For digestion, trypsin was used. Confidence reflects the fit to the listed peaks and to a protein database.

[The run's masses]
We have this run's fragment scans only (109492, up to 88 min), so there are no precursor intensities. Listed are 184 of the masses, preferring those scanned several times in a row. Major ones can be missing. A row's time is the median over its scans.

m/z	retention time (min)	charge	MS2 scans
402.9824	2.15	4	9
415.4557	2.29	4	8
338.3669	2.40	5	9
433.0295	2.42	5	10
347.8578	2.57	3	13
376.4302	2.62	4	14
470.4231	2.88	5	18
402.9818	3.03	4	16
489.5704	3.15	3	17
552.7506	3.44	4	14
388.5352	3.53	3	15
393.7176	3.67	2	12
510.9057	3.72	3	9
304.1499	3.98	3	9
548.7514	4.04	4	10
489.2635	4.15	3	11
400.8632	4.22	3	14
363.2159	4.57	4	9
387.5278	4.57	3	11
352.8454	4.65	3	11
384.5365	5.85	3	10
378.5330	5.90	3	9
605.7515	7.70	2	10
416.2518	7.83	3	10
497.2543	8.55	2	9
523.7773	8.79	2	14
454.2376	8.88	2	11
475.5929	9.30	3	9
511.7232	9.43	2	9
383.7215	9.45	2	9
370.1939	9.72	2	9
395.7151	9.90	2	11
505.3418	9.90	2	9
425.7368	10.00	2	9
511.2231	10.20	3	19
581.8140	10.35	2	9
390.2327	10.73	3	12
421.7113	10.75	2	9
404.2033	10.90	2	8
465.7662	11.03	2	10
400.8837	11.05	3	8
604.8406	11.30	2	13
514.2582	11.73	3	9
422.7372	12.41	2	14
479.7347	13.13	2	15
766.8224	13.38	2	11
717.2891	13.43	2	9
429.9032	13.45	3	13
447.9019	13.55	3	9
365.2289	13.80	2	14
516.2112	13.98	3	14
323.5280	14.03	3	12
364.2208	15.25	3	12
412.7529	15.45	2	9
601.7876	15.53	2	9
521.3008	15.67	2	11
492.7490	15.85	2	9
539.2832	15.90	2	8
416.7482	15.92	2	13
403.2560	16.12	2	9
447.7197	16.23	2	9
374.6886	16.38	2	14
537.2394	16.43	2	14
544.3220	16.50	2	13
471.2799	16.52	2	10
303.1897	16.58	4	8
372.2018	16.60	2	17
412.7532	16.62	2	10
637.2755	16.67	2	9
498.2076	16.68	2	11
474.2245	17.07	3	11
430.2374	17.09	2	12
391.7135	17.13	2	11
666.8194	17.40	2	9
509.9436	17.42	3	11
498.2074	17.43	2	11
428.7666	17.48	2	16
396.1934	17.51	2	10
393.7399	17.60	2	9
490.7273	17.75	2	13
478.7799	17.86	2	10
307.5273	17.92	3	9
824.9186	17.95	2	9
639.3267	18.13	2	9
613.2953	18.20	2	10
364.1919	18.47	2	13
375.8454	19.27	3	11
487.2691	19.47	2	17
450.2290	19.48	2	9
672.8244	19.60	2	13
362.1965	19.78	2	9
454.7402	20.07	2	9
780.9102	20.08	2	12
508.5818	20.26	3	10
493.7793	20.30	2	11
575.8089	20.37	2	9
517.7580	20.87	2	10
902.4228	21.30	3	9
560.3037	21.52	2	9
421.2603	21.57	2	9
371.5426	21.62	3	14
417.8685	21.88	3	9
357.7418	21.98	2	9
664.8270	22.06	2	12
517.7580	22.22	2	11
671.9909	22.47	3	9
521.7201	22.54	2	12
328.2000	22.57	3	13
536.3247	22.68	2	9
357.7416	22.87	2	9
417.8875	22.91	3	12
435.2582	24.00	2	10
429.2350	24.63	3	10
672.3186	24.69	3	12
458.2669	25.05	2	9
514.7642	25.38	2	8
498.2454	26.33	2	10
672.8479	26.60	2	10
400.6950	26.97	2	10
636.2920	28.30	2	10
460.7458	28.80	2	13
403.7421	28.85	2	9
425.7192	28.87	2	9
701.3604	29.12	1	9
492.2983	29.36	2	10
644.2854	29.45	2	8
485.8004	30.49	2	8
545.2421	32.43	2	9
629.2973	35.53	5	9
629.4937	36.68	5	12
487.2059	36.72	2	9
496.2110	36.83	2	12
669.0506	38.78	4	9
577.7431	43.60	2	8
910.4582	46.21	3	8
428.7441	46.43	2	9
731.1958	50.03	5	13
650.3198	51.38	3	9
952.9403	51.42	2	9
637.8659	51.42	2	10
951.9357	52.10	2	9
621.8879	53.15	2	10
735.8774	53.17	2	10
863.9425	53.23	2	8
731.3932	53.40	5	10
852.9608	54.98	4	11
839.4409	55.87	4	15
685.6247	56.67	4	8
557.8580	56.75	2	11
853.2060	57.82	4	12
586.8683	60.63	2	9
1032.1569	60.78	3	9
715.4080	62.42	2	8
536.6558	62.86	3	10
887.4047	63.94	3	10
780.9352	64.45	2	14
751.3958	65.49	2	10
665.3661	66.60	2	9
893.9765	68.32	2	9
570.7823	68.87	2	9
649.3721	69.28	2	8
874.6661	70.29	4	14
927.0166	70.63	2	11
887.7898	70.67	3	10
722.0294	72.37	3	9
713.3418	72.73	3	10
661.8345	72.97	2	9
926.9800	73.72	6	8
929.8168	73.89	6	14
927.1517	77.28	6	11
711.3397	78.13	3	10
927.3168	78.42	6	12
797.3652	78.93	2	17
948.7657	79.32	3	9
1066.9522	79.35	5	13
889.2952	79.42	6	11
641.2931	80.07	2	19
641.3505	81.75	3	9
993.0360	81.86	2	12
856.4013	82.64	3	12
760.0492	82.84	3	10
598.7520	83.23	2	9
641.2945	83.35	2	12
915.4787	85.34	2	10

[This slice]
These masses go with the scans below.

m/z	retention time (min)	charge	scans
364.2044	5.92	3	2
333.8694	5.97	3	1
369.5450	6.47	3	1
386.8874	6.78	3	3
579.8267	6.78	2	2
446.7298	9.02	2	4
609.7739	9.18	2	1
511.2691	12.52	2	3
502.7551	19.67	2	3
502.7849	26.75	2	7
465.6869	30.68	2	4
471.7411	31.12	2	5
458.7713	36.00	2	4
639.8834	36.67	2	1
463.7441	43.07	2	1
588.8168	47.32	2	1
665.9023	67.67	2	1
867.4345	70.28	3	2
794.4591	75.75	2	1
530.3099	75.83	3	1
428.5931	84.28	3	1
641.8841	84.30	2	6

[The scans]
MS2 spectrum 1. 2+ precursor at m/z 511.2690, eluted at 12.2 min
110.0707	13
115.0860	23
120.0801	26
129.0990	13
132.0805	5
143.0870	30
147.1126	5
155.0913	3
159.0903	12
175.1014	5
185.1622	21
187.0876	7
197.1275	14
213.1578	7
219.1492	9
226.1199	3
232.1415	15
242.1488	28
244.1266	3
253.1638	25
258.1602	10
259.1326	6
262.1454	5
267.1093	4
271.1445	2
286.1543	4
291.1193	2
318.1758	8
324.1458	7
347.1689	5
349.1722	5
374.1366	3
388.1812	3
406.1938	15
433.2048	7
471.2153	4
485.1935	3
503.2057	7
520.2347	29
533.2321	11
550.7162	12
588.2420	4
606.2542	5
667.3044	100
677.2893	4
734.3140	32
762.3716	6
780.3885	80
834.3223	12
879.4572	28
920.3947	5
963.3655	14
Proposed sequence: AAVIFNGSDK, probability 0.99
Fragment annotation: a2 at 115.0860, imm(F) at 120.0801, y1 at 147.1126, VI internal at 213.1578, b3 at 242.1488, y2-H2O at 244.1266, y3 at 349.1722, y4-H2O at 388.1812, y4 at 406.1938, y5-NH3 at 503.2057, y5 at 520.2347, y6 at 667.3044, y7-H2O at 762.3716, y7 at 780.3885, y8 at 879.4572

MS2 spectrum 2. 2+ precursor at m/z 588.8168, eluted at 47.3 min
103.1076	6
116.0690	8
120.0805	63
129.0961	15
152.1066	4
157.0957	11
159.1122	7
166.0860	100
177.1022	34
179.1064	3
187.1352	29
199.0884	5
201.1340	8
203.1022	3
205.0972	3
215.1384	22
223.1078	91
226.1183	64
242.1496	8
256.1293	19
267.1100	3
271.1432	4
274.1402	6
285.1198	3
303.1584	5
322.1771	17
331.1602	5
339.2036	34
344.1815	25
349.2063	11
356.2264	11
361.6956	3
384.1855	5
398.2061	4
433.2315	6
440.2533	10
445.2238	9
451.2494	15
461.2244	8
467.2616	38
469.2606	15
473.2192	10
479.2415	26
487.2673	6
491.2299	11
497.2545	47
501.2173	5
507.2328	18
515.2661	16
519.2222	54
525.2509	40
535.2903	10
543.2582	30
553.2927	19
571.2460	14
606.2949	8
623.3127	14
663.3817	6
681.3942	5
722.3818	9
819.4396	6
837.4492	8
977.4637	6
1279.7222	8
Proposed sequence: LTPQLQSSVGF, probability 0.99
Fragment annotation: imm(F) at 120.0805, y1 at 166.0860, y2-H2O at 205.0972, b2 at 215.1384, y2 at 223.1078, SSV-H2O internal at 256.1293, SSV internal at 274.1402, y3 at 322.1771, SSVG internal at 331.1602, PQL internal at 339.2036, b4 at 440.2533, PQLQ internal at 467.2616, y6-H2O at 606.2949, b6-H2O at 663.3817, b6 at 681.3942, b8-H2O at 837.4492

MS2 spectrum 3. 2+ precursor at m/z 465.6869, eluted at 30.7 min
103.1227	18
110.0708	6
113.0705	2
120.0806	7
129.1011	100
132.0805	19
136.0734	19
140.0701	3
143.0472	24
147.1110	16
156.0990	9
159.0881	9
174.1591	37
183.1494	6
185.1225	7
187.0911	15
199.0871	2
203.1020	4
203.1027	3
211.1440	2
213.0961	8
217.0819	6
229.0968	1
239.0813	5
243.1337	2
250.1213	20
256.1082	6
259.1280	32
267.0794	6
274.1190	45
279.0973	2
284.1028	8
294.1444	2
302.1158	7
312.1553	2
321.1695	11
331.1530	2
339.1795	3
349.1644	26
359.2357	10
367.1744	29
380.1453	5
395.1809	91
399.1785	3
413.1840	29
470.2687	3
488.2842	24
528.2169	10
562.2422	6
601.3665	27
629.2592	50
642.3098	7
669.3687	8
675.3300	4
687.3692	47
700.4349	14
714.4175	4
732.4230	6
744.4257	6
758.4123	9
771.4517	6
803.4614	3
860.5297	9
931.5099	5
Proposed sequence: DWTDYCK, probability 0.98
Fragment annotation: y1-H2O at 129.1011, imm(Y) at 136.0734, y1 at 147.1110, y2 at 250.1213, a2 at 274.1190, b2-H2O at 284.1028, b2 at 302.1158, TDY internal at 380.1453, y3 at 413.1840, y4 at 528.2169, y5 at 629.2592

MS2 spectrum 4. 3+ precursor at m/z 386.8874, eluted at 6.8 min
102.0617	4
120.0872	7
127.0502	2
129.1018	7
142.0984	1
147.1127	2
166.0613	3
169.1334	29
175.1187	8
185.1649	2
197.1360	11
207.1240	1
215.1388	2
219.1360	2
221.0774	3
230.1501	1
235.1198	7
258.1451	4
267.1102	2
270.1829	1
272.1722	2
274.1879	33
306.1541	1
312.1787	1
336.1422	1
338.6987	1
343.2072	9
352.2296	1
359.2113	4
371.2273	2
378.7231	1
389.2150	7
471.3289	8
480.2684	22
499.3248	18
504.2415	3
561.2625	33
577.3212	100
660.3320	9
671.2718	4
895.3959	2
Proposed sequence: KTGVIVGDDVR, probability 0.99
Fragment annotation: y1 at 175.1187, b2 at 230.1501, TGV internal at 258.1451, GVI internal at 270.1829, y2 at 274.1879, TGVI internal at 371.2273, y3 at 389.2150, a5 at 471.3289, b5 at 499.3248, y4 at 504.2415, y5 at 561.2625, y6 at 660.3320

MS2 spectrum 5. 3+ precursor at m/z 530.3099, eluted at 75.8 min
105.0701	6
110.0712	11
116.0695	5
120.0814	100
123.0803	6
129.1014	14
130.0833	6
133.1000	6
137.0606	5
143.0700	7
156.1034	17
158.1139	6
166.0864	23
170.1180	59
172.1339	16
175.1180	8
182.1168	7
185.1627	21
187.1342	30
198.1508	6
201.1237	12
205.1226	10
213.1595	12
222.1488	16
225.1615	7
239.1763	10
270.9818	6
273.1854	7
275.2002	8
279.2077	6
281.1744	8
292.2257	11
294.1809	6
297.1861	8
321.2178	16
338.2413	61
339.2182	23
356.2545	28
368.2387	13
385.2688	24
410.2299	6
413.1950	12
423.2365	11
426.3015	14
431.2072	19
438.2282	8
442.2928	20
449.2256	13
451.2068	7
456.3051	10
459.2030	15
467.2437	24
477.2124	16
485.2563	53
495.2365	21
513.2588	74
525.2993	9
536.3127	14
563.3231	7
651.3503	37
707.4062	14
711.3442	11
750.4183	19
Proposed sequence: VPTINISLVDLTFR as its M+1 isotope, probability 0.85
Fragment annotation: imm(F) at 120.0814, y1 at 175.1180, y3 at 423.2365, b5 at 525.2993, y4 at 536.3127, y5 at 651.3503, b7-H2O at 707.4062, y6 at 750.4183

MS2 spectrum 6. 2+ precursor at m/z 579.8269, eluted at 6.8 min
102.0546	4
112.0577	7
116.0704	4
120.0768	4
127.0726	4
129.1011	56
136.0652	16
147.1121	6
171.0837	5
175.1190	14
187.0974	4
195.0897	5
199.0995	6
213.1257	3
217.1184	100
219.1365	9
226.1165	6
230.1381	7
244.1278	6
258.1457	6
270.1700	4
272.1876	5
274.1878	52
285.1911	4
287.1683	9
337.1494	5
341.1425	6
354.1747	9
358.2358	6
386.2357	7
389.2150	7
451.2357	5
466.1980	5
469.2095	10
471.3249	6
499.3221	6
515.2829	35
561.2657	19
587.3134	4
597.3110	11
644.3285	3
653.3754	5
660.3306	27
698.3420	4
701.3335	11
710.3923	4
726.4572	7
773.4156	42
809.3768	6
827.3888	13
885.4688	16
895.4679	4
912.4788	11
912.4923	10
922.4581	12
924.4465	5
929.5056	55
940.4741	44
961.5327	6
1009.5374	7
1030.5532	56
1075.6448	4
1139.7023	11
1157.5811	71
Same neutral mass as scan 4, in a different charge state and at about the same time. The peaks in common include that scan's b5, y1, y2, y3, y5 and y6.
Proposed sequence: KTGVIVGDDVR, probability 0.99
Fragment annotation: y1 at 175.1190, b2-NH3 at 213.1257, TGV internal at 258.1457, y2 at 274.1878, b3 at 287.1683, b4 at 386.2357, y3 at 389.2150, b5 at 499.3221, y5 at 561.2657, y6 at 660.3306, y7 at 773.4156, b9 at 885.4688, y9-NH3 at 912.4788, y9 at 929.5056, y10 at 1030.5532

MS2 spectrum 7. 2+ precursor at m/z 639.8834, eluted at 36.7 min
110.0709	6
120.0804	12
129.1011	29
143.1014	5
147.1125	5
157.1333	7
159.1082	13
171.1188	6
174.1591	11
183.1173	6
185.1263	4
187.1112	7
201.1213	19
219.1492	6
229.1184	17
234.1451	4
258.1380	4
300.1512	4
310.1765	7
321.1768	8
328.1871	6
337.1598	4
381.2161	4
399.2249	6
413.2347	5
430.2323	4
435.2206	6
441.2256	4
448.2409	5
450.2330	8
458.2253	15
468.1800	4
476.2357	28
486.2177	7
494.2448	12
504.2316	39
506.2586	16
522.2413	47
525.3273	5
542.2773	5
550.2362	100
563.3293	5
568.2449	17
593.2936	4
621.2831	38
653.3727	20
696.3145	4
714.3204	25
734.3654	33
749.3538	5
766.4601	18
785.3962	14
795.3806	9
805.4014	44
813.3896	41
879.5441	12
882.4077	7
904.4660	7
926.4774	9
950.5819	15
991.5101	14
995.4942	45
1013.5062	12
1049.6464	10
Proposed sequence: EVVALLGAHALGK as its M+1 isotope, probability 0.99
Fragment annotation: imm(H) at 110.0709, y1-H2O at 129.1011, y1 at 147.1125, a2 at 201.1213, b2 at 229.1184, b3-H2O at 310.1765, b3 at 328.1871, b4-H2O at 381.2161, b4 at 399.2249, y11²⁺ at 525.3273, y7 at 653.3727, y8 at 766.4601, y9 at 879.5441, y10 at 950.5819, y11 at 1049.6464

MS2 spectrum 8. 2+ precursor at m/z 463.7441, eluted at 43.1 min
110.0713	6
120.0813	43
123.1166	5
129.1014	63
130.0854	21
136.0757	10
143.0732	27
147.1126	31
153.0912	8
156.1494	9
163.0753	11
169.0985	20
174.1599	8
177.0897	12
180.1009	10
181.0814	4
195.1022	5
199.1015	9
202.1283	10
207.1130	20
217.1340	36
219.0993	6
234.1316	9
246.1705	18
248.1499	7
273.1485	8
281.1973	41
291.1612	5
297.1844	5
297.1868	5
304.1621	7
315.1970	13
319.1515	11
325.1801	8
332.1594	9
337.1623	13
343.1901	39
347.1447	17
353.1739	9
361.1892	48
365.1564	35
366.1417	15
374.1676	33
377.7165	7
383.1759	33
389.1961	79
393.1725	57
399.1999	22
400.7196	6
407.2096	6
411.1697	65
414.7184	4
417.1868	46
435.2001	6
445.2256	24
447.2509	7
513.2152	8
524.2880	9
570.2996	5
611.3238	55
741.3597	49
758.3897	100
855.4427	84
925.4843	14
Proposed sequence: APFSMFVK, probability 0.98
Fragment annotation: imm(F) at 120.0813, y1-H2O at 129.1014, y1-NH3 at 130.0854, y1 at 147.1126, b2 at 169.0985, PFS internal at 332.1594, FSMF internal at 513.2152, y4 at 524.2880, y5 at 611.3238, y6-NH3 at 741.3597, y6 at 758.3897, y7 at 855.4427

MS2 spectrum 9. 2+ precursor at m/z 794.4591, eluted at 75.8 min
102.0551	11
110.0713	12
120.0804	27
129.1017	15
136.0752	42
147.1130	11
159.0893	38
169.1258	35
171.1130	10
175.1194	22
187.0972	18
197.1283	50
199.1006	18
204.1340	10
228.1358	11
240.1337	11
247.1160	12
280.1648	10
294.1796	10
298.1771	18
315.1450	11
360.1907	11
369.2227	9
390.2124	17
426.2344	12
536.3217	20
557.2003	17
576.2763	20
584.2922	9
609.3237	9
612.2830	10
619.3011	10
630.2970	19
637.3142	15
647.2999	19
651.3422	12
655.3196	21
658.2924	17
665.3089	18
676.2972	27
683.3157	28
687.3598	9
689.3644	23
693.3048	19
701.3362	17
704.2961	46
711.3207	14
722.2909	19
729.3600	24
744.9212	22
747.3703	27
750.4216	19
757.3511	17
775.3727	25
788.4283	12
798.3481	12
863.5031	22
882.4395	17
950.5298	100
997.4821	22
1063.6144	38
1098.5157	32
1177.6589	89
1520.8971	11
Proposed sequence: VPTINISLVDLTFR, probability 0.99
Fragment annotation: imm(F) at 120.0804, y1 at 175.1194, b2 at 197.1283, b3-H2O at 280.1648, b3 at 298.1771, PTIN internal at 426.2344, y4 at 536.3217, y5 at 651.3422, y13²⁺ at 744.9212, y6 at 750.4216, y7 at 863.5031, y8 at 950.5298, y9 at 1063.6144, y10 at 1177.6589

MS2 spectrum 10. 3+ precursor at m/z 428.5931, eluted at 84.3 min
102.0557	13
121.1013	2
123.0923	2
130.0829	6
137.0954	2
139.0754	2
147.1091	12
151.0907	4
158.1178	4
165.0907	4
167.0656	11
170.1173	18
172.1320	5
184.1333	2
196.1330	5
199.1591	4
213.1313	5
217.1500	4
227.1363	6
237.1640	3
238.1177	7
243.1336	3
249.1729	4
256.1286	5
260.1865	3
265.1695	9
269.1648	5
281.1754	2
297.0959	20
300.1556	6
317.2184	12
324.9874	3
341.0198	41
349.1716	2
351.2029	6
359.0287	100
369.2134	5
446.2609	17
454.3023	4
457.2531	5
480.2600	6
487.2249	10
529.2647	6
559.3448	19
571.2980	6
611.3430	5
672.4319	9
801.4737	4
Proposed sequence: GPTLIELLEGLK as its M+1 isotope, probability 0.99
Fragment annotation: imm(E) at 102.0557, b3-H2O at 238.1177, b3 at 256.1286, LEG internal at 300.1556, y3 at 317.2184, b4-H2O at 351.2029, b4 at 369.2134, y4 at 446.2609, y5 at 559.3448, b6 at 611.3430, y6 at 672.4319, y7 at 801.4737

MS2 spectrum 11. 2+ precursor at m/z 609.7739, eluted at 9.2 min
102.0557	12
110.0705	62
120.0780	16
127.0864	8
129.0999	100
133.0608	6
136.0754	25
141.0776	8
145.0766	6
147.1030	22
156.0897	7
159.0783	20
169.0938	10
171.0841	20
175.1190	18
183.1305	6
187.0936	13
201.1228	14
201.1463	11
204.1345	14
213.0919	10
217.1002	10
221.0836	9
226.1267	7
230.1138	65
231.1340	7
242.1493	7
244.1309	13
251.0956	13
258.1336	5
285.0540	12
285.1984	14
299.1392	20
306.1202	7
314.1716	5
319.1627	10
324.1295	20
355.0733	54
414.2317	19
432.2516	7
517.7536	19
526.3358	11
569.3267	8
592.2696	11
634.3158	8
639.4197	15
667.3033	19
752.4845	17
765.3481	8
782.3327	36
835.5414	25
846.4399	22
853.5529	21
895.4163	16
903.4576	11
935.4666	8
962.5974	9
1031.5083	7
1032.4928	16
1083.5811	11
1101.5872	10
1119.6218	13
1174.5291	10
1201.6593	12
Proposed sequence: GEHIN[+0.9840]FTEDR, probability 0.85
Fragment annotation: imm(E) at 102.0557, imm(H) at 110.0705, a2 at 159.0783, y1 at 175.1190, b3-H2O at 306.1202, b3 at 324.1295, y5 at 667.3033, y6 at 782.3327, y7 at 895.4163

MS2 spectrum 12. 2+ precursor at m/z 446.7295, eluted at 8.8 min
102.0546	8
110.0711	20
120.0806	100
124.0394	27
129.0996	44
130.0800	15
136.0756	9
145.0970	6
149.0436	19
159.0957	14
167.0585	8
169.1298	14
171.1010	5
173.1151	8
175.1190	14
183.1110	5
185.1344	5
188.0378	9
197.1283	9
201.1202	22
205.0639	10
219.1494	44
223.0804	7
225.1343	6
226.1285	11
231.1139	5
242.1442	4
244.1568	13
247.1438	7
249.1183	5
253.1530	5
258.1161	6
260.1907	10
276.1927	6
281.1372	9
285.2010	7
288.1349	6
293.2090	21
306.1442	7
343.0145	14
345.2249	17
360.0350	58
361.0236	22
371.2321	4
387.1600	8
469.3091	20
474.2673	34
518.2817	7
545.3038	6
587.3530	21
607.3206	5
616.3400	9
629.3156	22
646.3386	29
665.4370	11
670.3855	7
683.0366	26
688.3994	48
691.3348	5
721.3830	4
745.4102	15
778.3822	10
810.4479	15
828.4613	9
Proposed sequence: GM[+15.9949]TIEGLR, probability 0.98
Fragment annotation: imm(E) at 102.0546, y1 at 175.1190, b2 at 205.0639, y3 at 345.2249, y4 at 474.2673, y5 at 587.3530, y6-H2O at 670.3855, y6 at 688.3994

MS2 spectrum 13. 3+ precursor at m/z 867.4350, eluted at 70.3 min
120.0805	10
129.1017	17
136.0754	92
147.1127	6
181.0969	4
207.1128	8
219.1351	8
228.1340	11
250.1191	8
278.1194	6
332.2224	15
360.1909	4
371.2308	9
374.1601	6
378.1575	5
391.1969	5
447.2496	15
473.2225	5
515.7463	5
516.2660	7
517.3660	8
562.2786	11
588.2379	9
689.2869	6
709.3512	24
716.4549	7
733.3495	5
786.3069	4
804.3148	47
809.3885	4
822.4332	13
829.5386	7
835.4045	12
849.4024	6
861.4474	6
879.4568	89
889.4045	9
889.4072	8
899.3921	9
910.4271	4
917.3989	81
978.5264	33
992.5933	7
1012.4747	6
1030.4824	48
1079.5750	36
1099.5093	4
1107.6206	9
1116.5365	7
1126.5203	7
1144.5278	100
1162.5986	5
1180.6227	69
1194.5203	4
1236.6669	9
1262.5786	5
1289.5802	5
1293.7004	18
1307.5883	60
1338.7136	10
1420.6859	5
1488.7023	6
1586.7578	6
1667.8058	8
Proposed sequence: SFTHDTDILNYLTTVGLFDDGKK, probability 0.99
Fragment annotation: imm(F) at 120.0805, y1-H2O at 129.1017, imm(Y) at 136.0754, y1 at 147.1127, a2 at 207.1128, LN internal at 228.1340, TVGL internal at 371.2308, LNY internal at 391.1969, y4 at 447.2496, b9²⁺ at 515.7463, y5 at 562.2786, b5 at 588.2379, b6 at 689.2869, y6 at 709.3512, b7-H2O at 786.3069, b7 at 804.3148, y7 at 822.4332, y8 at 879.4568, a8 at 889.4045, b8-H2O at 899.3921, b8 at 917.3989, y9 at 978.5264, b9-H2O at 1012.4747, b9 at 1030.4824, y10 at 1079.5750, a10 at 1116.5365, b10-H2O at 1126.5203, b10 at 1144.5278, y11-H2O at 1162.5986, y11 at 1180.6227, b11-H2O at 1289.5802, y12 at 1293.7004, b11 at 1307.5883, b12 at 1420.6859

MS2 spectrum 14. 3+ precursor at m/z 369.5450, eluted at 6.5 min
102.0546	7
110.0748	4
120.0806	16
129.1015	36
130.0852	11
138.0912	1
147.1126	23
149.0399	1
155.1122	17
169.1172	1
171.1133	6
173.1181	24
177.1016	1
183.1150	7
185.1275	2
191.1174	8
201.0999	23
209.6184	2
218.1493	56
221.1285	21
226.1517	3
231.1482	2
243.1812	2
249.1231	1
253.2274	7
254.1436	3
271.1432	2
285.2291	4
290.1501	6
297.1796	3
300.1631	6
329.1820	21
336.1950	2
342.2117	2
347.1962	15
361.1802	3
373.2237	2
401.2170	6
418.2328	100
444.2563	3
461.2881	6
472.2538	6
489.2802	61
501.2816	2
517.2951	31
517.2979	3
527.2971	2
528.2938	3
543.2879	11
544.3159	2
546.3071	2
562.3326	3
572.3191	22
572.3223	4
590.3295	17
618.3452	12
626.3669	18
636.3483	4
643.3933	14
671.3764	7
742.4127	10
Proposed sequence: KAFAATVAEAK, probability 0.99
Fragment annotation: imm(E) at 102.0546, imm(F) at 120.0806, y1-H2O at 129.1015, y1-NH3 at 130.0852, y1 at 147.1126, VA internal at 171.1133, b2-NH3 at 183.1150, y4²⁺ at 209.6184, y2 at 218.1493, y8³⁺ at 254.1436, AFA internal at 290.1501, y3-H2O at 329.1820, b7-H2O²⁺ at 336.1950, y3 at 347.1962, b4-NH3 at 401.2170, y4 at 418.2328, a5 at 461.2881, b5-NH3 at 472.2538, b5 at 489.2802, y5 at 517.2979, a6 at 562.3326, b6-H2O at 572.3191, b6 at 590.3295, y6 at 618.3452

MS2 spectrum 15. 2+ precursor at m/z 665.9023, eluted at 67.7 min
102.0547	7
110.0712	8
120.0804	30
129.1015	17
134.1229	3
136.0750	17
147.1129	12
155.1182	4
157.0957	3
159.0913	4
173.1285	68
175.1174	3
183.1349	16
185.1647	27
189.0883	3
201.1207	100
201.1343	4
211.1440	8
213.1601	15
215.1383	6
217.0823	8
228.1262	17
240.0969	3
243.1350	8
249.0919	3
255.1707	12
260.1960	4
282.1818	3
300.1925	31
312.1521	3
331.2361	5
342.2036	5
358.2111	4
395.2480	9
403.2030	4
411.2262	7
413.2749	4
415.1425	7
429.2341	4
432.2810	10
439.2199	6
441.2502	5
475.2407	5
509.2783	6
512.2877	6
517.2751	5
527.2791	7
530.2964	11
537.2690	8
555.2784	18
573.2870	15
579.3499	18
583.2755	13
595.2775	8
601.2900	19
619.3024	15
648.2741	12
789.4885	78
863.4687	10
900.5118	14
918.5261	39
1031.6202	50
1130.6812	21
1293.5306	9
Proposed sequence: SLVIEPIFTALK, probability 0.99
Fragment annotation: imm(E) at 102.0547, imm(F) at 120.0804, y1-H2O at 129.1015, y1 at 147.1129, a2 at 173.1285, LV-CO internal at 185.1647, b2 at 201.1207, PI internal at 211.1440, LV internal at 213.1601, IE-CO internal at 215.1383, IE internal at 243.1350, y2 at 260.1960, b3-H2O at 282.1818, b3 at 300.1925, y3 at 331.2361, VIE internal at 342.2036, PIF internal at 358.2111, y7²⁺ at 395.2480, b4 at 413.2749, y4 at 432.2810, PIFTA internal at 530.2964, y5 at 579.3499, y7 at 789.4885, y8-H2O at 900.5118, y8 at 918.5261, y9 at 1031.6202, y10 at 1130.6812

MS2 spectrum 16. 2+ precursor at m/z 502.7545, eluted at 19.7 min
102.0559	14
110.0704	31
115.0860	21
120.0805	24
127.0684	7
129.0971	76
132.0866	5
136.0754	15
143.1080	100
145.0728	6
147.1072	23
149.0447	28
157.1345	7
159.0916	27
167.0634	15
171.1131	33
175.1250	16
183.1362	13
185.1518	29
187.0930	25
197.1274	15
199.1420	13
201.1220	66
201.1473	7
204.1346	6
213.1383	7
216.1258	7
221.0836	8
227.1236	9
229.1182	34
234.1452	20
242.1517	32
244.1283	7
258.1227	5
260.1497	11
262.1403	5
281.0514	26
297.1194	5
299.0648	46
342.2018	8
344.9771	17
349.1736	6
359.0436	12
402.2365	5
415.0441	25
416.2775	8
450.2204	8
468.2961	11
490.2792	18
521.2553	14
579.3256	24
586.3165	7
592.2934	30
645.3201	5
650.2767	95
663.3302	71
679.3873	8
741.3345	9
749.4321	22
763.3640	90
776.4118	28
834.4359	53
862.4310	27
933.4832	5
Relative to scan 1, the neutral mass is about 17.03 Da lighter. The peaks in common include that scan's b3 and y3. Moved by the same mass: that scan's y6 to 650.2767, y7 to 763.3640, y8 to 862.4310.
Proposed sequence: AAVIFN[-17.0265]GSDK, probability 0.70
Fragment annotation: a2 at 115.0860, imm(F) at 120.0805, b3 at 242.1517, y2-H2O at 244.1283, y2 at 262.1403, y3 at 349.1736, y6 at 650.2767, y7 at 763.3640, y8 at 862.4310, y9 at 933.4832

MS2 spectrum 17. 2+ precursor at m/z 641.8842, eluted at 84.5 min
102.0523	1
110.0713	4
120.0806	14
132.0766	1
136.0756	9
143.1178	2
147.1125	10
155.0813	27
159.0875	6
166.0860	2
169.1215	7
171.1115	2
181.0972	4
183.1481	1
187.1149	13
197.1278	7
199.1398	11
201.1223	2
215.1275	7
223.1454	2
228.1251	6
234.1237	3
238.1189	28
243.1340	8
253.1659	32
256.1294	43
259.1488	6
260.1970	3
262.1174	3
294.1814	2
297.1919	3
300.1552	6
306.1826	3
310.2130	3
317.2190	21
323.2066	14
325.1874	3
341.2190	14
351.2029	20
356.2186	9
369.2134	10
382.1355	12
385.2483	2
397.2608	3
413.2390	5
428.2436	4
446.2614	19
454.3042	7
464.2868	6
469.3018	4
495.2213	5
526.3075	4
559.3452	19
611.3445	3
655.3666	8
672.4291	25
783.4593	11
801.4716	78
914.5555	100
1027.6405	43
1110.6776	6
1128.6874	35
Proposed sequence: GPTLIELLEGLK, probability 0.99
Fragment annotation: GL-CO internal at 143.1178, y1 at 147.1125, b2 at 155.0813, GL internal at 171.1115, b3-H2O at 238.1189, IE internal at 243.1340, b3 at 256.1294, y2 at 260.1970, LEG internal at 300.1552, y3 at 317.2190, a4 at 341.2190, b4-H2O at 351.2029, LIE internal at 356.2186, b4 at 369.2134, LLEG internal at 413.2390, y4 at 446.2614, b5-H2O at 464.2868, LIEL internal at 469.3018, y5 at 559.3452, b6 at 611.3445, y6 at 672.4291, y7-H2O at 783.4593, y7 at 801.4716, y8 at 914.5555, y9 at 1027.6405, y10-H2O at 1110.6776, y10 at 1128.6874

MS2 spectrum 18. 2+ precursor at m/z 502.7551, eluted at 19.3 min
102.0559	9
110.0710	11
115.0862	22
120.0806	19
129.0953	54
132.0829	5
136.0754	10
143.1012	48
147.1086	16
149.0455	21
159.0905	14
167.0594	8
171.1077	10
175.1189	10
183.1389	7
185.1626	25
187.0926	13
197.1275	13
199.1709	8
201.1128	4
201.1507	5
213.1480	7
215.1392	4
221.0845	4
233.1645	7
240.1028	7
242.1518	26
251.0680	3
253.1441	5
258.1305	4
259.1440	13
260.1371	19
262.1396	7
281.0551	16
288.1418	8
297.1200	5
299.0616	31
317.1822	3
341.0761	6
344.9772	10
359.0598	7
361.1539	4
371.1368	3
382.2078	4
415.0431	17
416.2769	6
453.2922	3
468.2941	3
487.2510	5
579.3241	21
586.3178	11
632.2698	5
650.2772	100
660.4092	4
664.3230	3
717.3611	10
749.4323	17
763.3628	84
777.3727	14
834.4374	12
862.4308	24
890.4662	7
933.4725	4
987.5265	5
Against scan 1, the neutral mass is about 17.03 Da lighter. Shared peaks include scan 1's b3. Moved by the same mass: that scan's y6 to 650.2772, y7 to 763.3628, y8 to 862.4308.
Proposed sequence: AAVIFN[-17.0265]GSDK, probability 0.65
Fragment annotation: a2 at 115.0862, imm(F) at 120.0806, b3 at 242.1518, y2 at 262.1396, y6-H2O at 632.2698, y6 at 650.2772, y7 at 763.3628, y8 at 862.4308, y9 at 933.4725

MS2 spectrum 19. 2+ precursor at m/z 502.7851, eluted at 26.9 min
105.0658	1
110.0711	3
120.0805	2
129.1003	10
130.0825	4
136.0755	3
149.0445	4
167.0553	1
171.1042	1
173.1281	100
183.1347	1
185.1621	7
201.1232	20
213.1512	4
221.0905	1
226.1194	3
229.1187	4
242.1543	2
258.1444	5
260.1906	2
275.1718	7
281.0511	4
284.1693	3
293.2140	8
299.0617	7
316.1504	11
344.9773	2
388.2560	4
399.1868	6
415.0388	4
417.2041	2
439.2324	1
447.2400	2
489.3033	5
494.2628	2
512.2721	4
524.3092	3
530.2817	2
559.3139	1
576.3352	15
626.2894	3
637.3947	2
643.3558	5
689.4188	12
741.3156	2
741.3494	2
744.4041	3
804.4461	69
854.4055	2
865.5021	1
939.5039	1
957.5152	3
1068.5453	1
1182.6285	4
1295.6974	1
Proposed sequence: SIDLSTLQK, probability 0.99
Fragment annotation: a2 at 173.1281, b2 at 201.1232, ID internal at 229.1187, y2-NH3 at 258.1444, y2 at 275.1718, b3 at 316.1504, y3 at 388.2560, y4 at 489.3033, y5-NH3 at 559.3139, y5 at 576.3352, y6 at 689.4188, y7 at 804.4461

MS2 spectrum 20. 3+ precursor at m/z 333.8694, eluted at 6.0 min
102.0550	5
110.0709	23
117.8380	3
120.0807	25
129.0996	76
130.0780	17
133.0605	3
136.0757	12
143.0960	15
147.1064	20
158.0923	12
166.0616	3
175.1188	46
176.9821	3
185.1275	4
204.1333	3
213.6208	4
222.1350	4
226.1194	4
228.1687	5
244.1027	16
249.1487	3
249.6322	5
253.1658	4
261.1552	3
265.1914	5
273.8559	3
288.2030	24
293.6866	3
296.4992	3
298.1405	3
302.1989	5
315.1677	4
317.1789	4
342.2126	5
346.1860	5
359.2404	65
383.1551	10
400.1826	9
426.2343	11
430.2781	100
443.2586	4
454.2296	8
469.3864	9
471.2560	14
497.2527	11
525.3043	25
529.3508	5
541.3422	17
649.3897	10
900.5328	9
Proposed sequence: VKDQVAALR, probability 0.99
Fragment annotation: y1-NH3 at 158.0923, y1 at 175.1188, AL internal at 185.1275, b2 at 228.1687, y2 at 288.2030, y3-NH3 at 342.2126, y3 at 359.2404, y4 at 430.2781, a4 at 443.2586, b4-NH3 at 454.2296, b4 at 471.2560, y5 at 529.3508, y8 at 900.5328

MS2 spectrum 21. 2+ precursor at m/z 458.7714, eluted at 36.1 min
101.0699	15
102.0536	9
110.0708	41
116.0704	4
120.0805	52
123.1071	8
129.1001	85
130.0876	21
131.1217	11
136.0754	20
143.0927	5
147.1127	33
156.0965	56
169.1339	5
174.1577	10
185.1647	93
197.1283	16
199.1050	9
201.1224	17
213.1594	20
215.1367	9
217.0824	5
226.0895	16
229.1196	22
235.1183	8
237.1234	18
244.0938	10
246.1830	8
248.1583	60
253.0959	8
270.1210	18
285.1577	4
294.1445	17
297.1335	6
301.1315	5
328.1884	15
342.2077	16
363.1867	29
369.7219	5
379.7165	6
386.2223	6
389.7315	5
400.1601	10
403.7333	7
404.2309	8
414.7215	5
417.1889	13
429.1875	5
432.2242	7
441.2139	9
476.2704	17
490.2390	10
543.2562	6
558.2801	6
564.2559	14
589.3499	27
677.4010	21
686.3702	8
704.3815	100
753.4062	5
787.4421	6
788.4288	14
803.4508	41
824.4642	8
Proposed sequence: IVDLLDTK, probability 0.99
Fragment annotation: y1-NH3 at 130.0876, y1 at 147.1127, a2 at 185.1647, b2 at 213.1594, y2 at 248.1583, b3 at 328.1884, y3 at 363.1867, y4 at 476.2704, y5 at 589.3499, y6-H2O at 686.3702, y6 at 704.3815, y7 at 803.4508

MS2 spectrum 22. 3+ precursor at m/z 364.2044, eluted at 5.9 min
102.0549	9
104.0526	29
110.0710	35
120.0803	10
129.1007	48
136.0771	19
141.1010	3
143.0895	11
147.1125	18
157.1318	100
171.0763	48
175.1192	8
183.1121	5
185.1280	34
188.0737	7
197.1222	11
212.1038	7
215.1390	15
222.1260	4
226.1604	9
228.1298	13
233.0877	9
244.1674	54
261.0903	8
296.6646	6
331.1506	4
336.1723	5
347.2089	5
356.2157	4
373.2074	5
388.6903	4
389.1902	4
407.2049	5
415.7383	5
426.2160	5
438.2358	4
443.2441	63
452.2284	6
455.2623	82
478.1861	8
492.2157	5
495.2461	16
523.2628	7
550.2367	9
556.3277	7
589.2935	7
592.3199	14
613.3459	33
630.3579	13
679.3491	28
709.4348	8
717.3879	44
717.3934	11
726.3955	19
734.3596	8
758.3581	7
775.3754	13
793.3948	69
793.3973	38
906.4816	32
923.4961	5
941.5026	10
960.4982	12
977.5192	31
Proposed sequence: LALNSHPNPK, probability 0.99
Fragment annotation: imm(H) at 110.0710, y1-H2O at 129.1007, y1 at 147.1125, a2 at 157.1318, b2 at 185.1280, PN internal at 212.1038, y4²⁺ at 228.1298, y2 at 244.1674, y5²⁺ at 296.6646, y7-NH3²⁺ at 388.6903, y4-NH3 at 438.2358, LNSH internal at 452.2284, y4 at 455.2623, y5 at 592.3199, y6 at 679.3491, y7-H2O at 775.3754, y7 at 793.3948, y8 at 906.4816, y9-NH3 at 960.4982, y9 at 977.5192

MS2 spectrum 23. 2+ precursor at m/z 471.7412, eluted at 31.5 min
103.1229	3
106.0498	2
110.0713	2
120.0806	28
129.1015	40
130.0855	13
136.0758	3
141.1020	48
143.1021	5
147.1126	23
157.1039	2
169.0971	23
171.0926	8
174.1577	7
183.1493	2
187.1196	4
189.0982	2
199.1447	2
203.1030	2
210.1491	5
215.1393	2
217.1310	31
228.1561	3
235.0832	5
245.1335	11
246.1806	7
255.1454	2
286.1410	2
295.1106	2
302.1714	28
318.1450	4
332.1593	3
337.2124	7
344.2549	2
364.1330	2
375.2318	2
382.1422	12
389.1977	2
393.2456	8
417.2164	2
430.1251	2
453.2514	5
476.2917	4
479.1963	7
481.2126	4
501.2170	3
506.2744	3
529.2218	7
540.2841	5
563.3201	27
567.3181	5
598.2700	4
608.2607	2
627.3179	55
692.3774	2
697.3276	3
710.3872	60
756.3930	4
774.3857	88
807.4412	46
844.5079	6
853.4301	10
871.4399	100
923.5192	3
Relative to scan 8, this peptide measures about 15.99 Da heavier. Shared peaks include that scan's b2 and y1. Shifted by that mass: that scan's y4 to 540.2841, y5 to 627.3179, y6 to 774.3857, y7 to 871.4399.
Proposed sequence: APFSM[+15.9949]FVK, probability 0.99
Fragment annotation: imm(F) at 120.0806, y1-H2O at 129.1015, y1-NH3 at 130.0855, a2 at 141.1020, y1 at 147.1126, b2 at 169.0971, y2 at 246.1806, M[+15.9949]F internal at 295.1106, PFS internal at 332.1593, FSM[+15.9949]-H2O internal at 364.1330, FSM[+15.9949] internal at 382.1422, y3 at 393.2456, PFSM[+15.9949] internal at 479.1963, SM[+15.9949]FV internal at 481.2126, y4 at 540.2841, y5-CH4SO at 563.3201, y5 at 627.3179, y6-CH4SO at 710.3872, y6 at 774.3857, y7-CH4SO at 807.4412, y7-H2O at 853.4301, y7 at 871.4399

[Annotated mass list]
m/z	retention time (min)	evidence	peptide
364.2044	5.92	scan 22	LALNSHPNPK
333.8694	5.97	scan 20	VKDQVAALR
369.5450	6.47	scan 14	KAFAATVAEAK
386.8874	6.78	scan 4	KTGVIVGDDVR
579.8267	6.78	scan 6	KTGVIVGDDVR
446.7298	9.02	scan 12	GM[+15.9949]TIEGLR
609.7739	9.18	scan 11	GEHIN[+0.9840]FTEDR
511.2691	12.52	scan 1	AAVIFNGSDK
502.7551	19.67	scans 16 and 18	AAVIFN[-17.0265]GSDK (uncertain)
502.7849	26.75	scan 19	SIDLSTLQK
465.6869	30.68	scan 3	DWTDYCK
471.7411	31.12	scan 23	APFSM[+15.9949]FVK
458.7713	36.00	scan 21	IVDLLDTK
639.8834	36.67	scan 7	EVVALLGAHALGK as its M+1 isotope
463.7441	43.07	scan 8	APFSMFVK
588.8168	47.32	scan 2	LTPQLQSSVGF
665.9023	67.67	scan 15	SLVIEPIFTALK
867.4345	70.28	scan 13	SFTHDTDILNYLTTVGLFDDGKK
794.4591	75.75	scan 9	VPTINISLVDLTFR
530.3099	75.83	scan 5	VPTINISLVDLTFR as its M+1 isotope
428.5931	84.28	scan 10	GPTLIELLEGLK as its M+1 isotope
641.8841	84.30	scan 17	GPTLIELLEGLK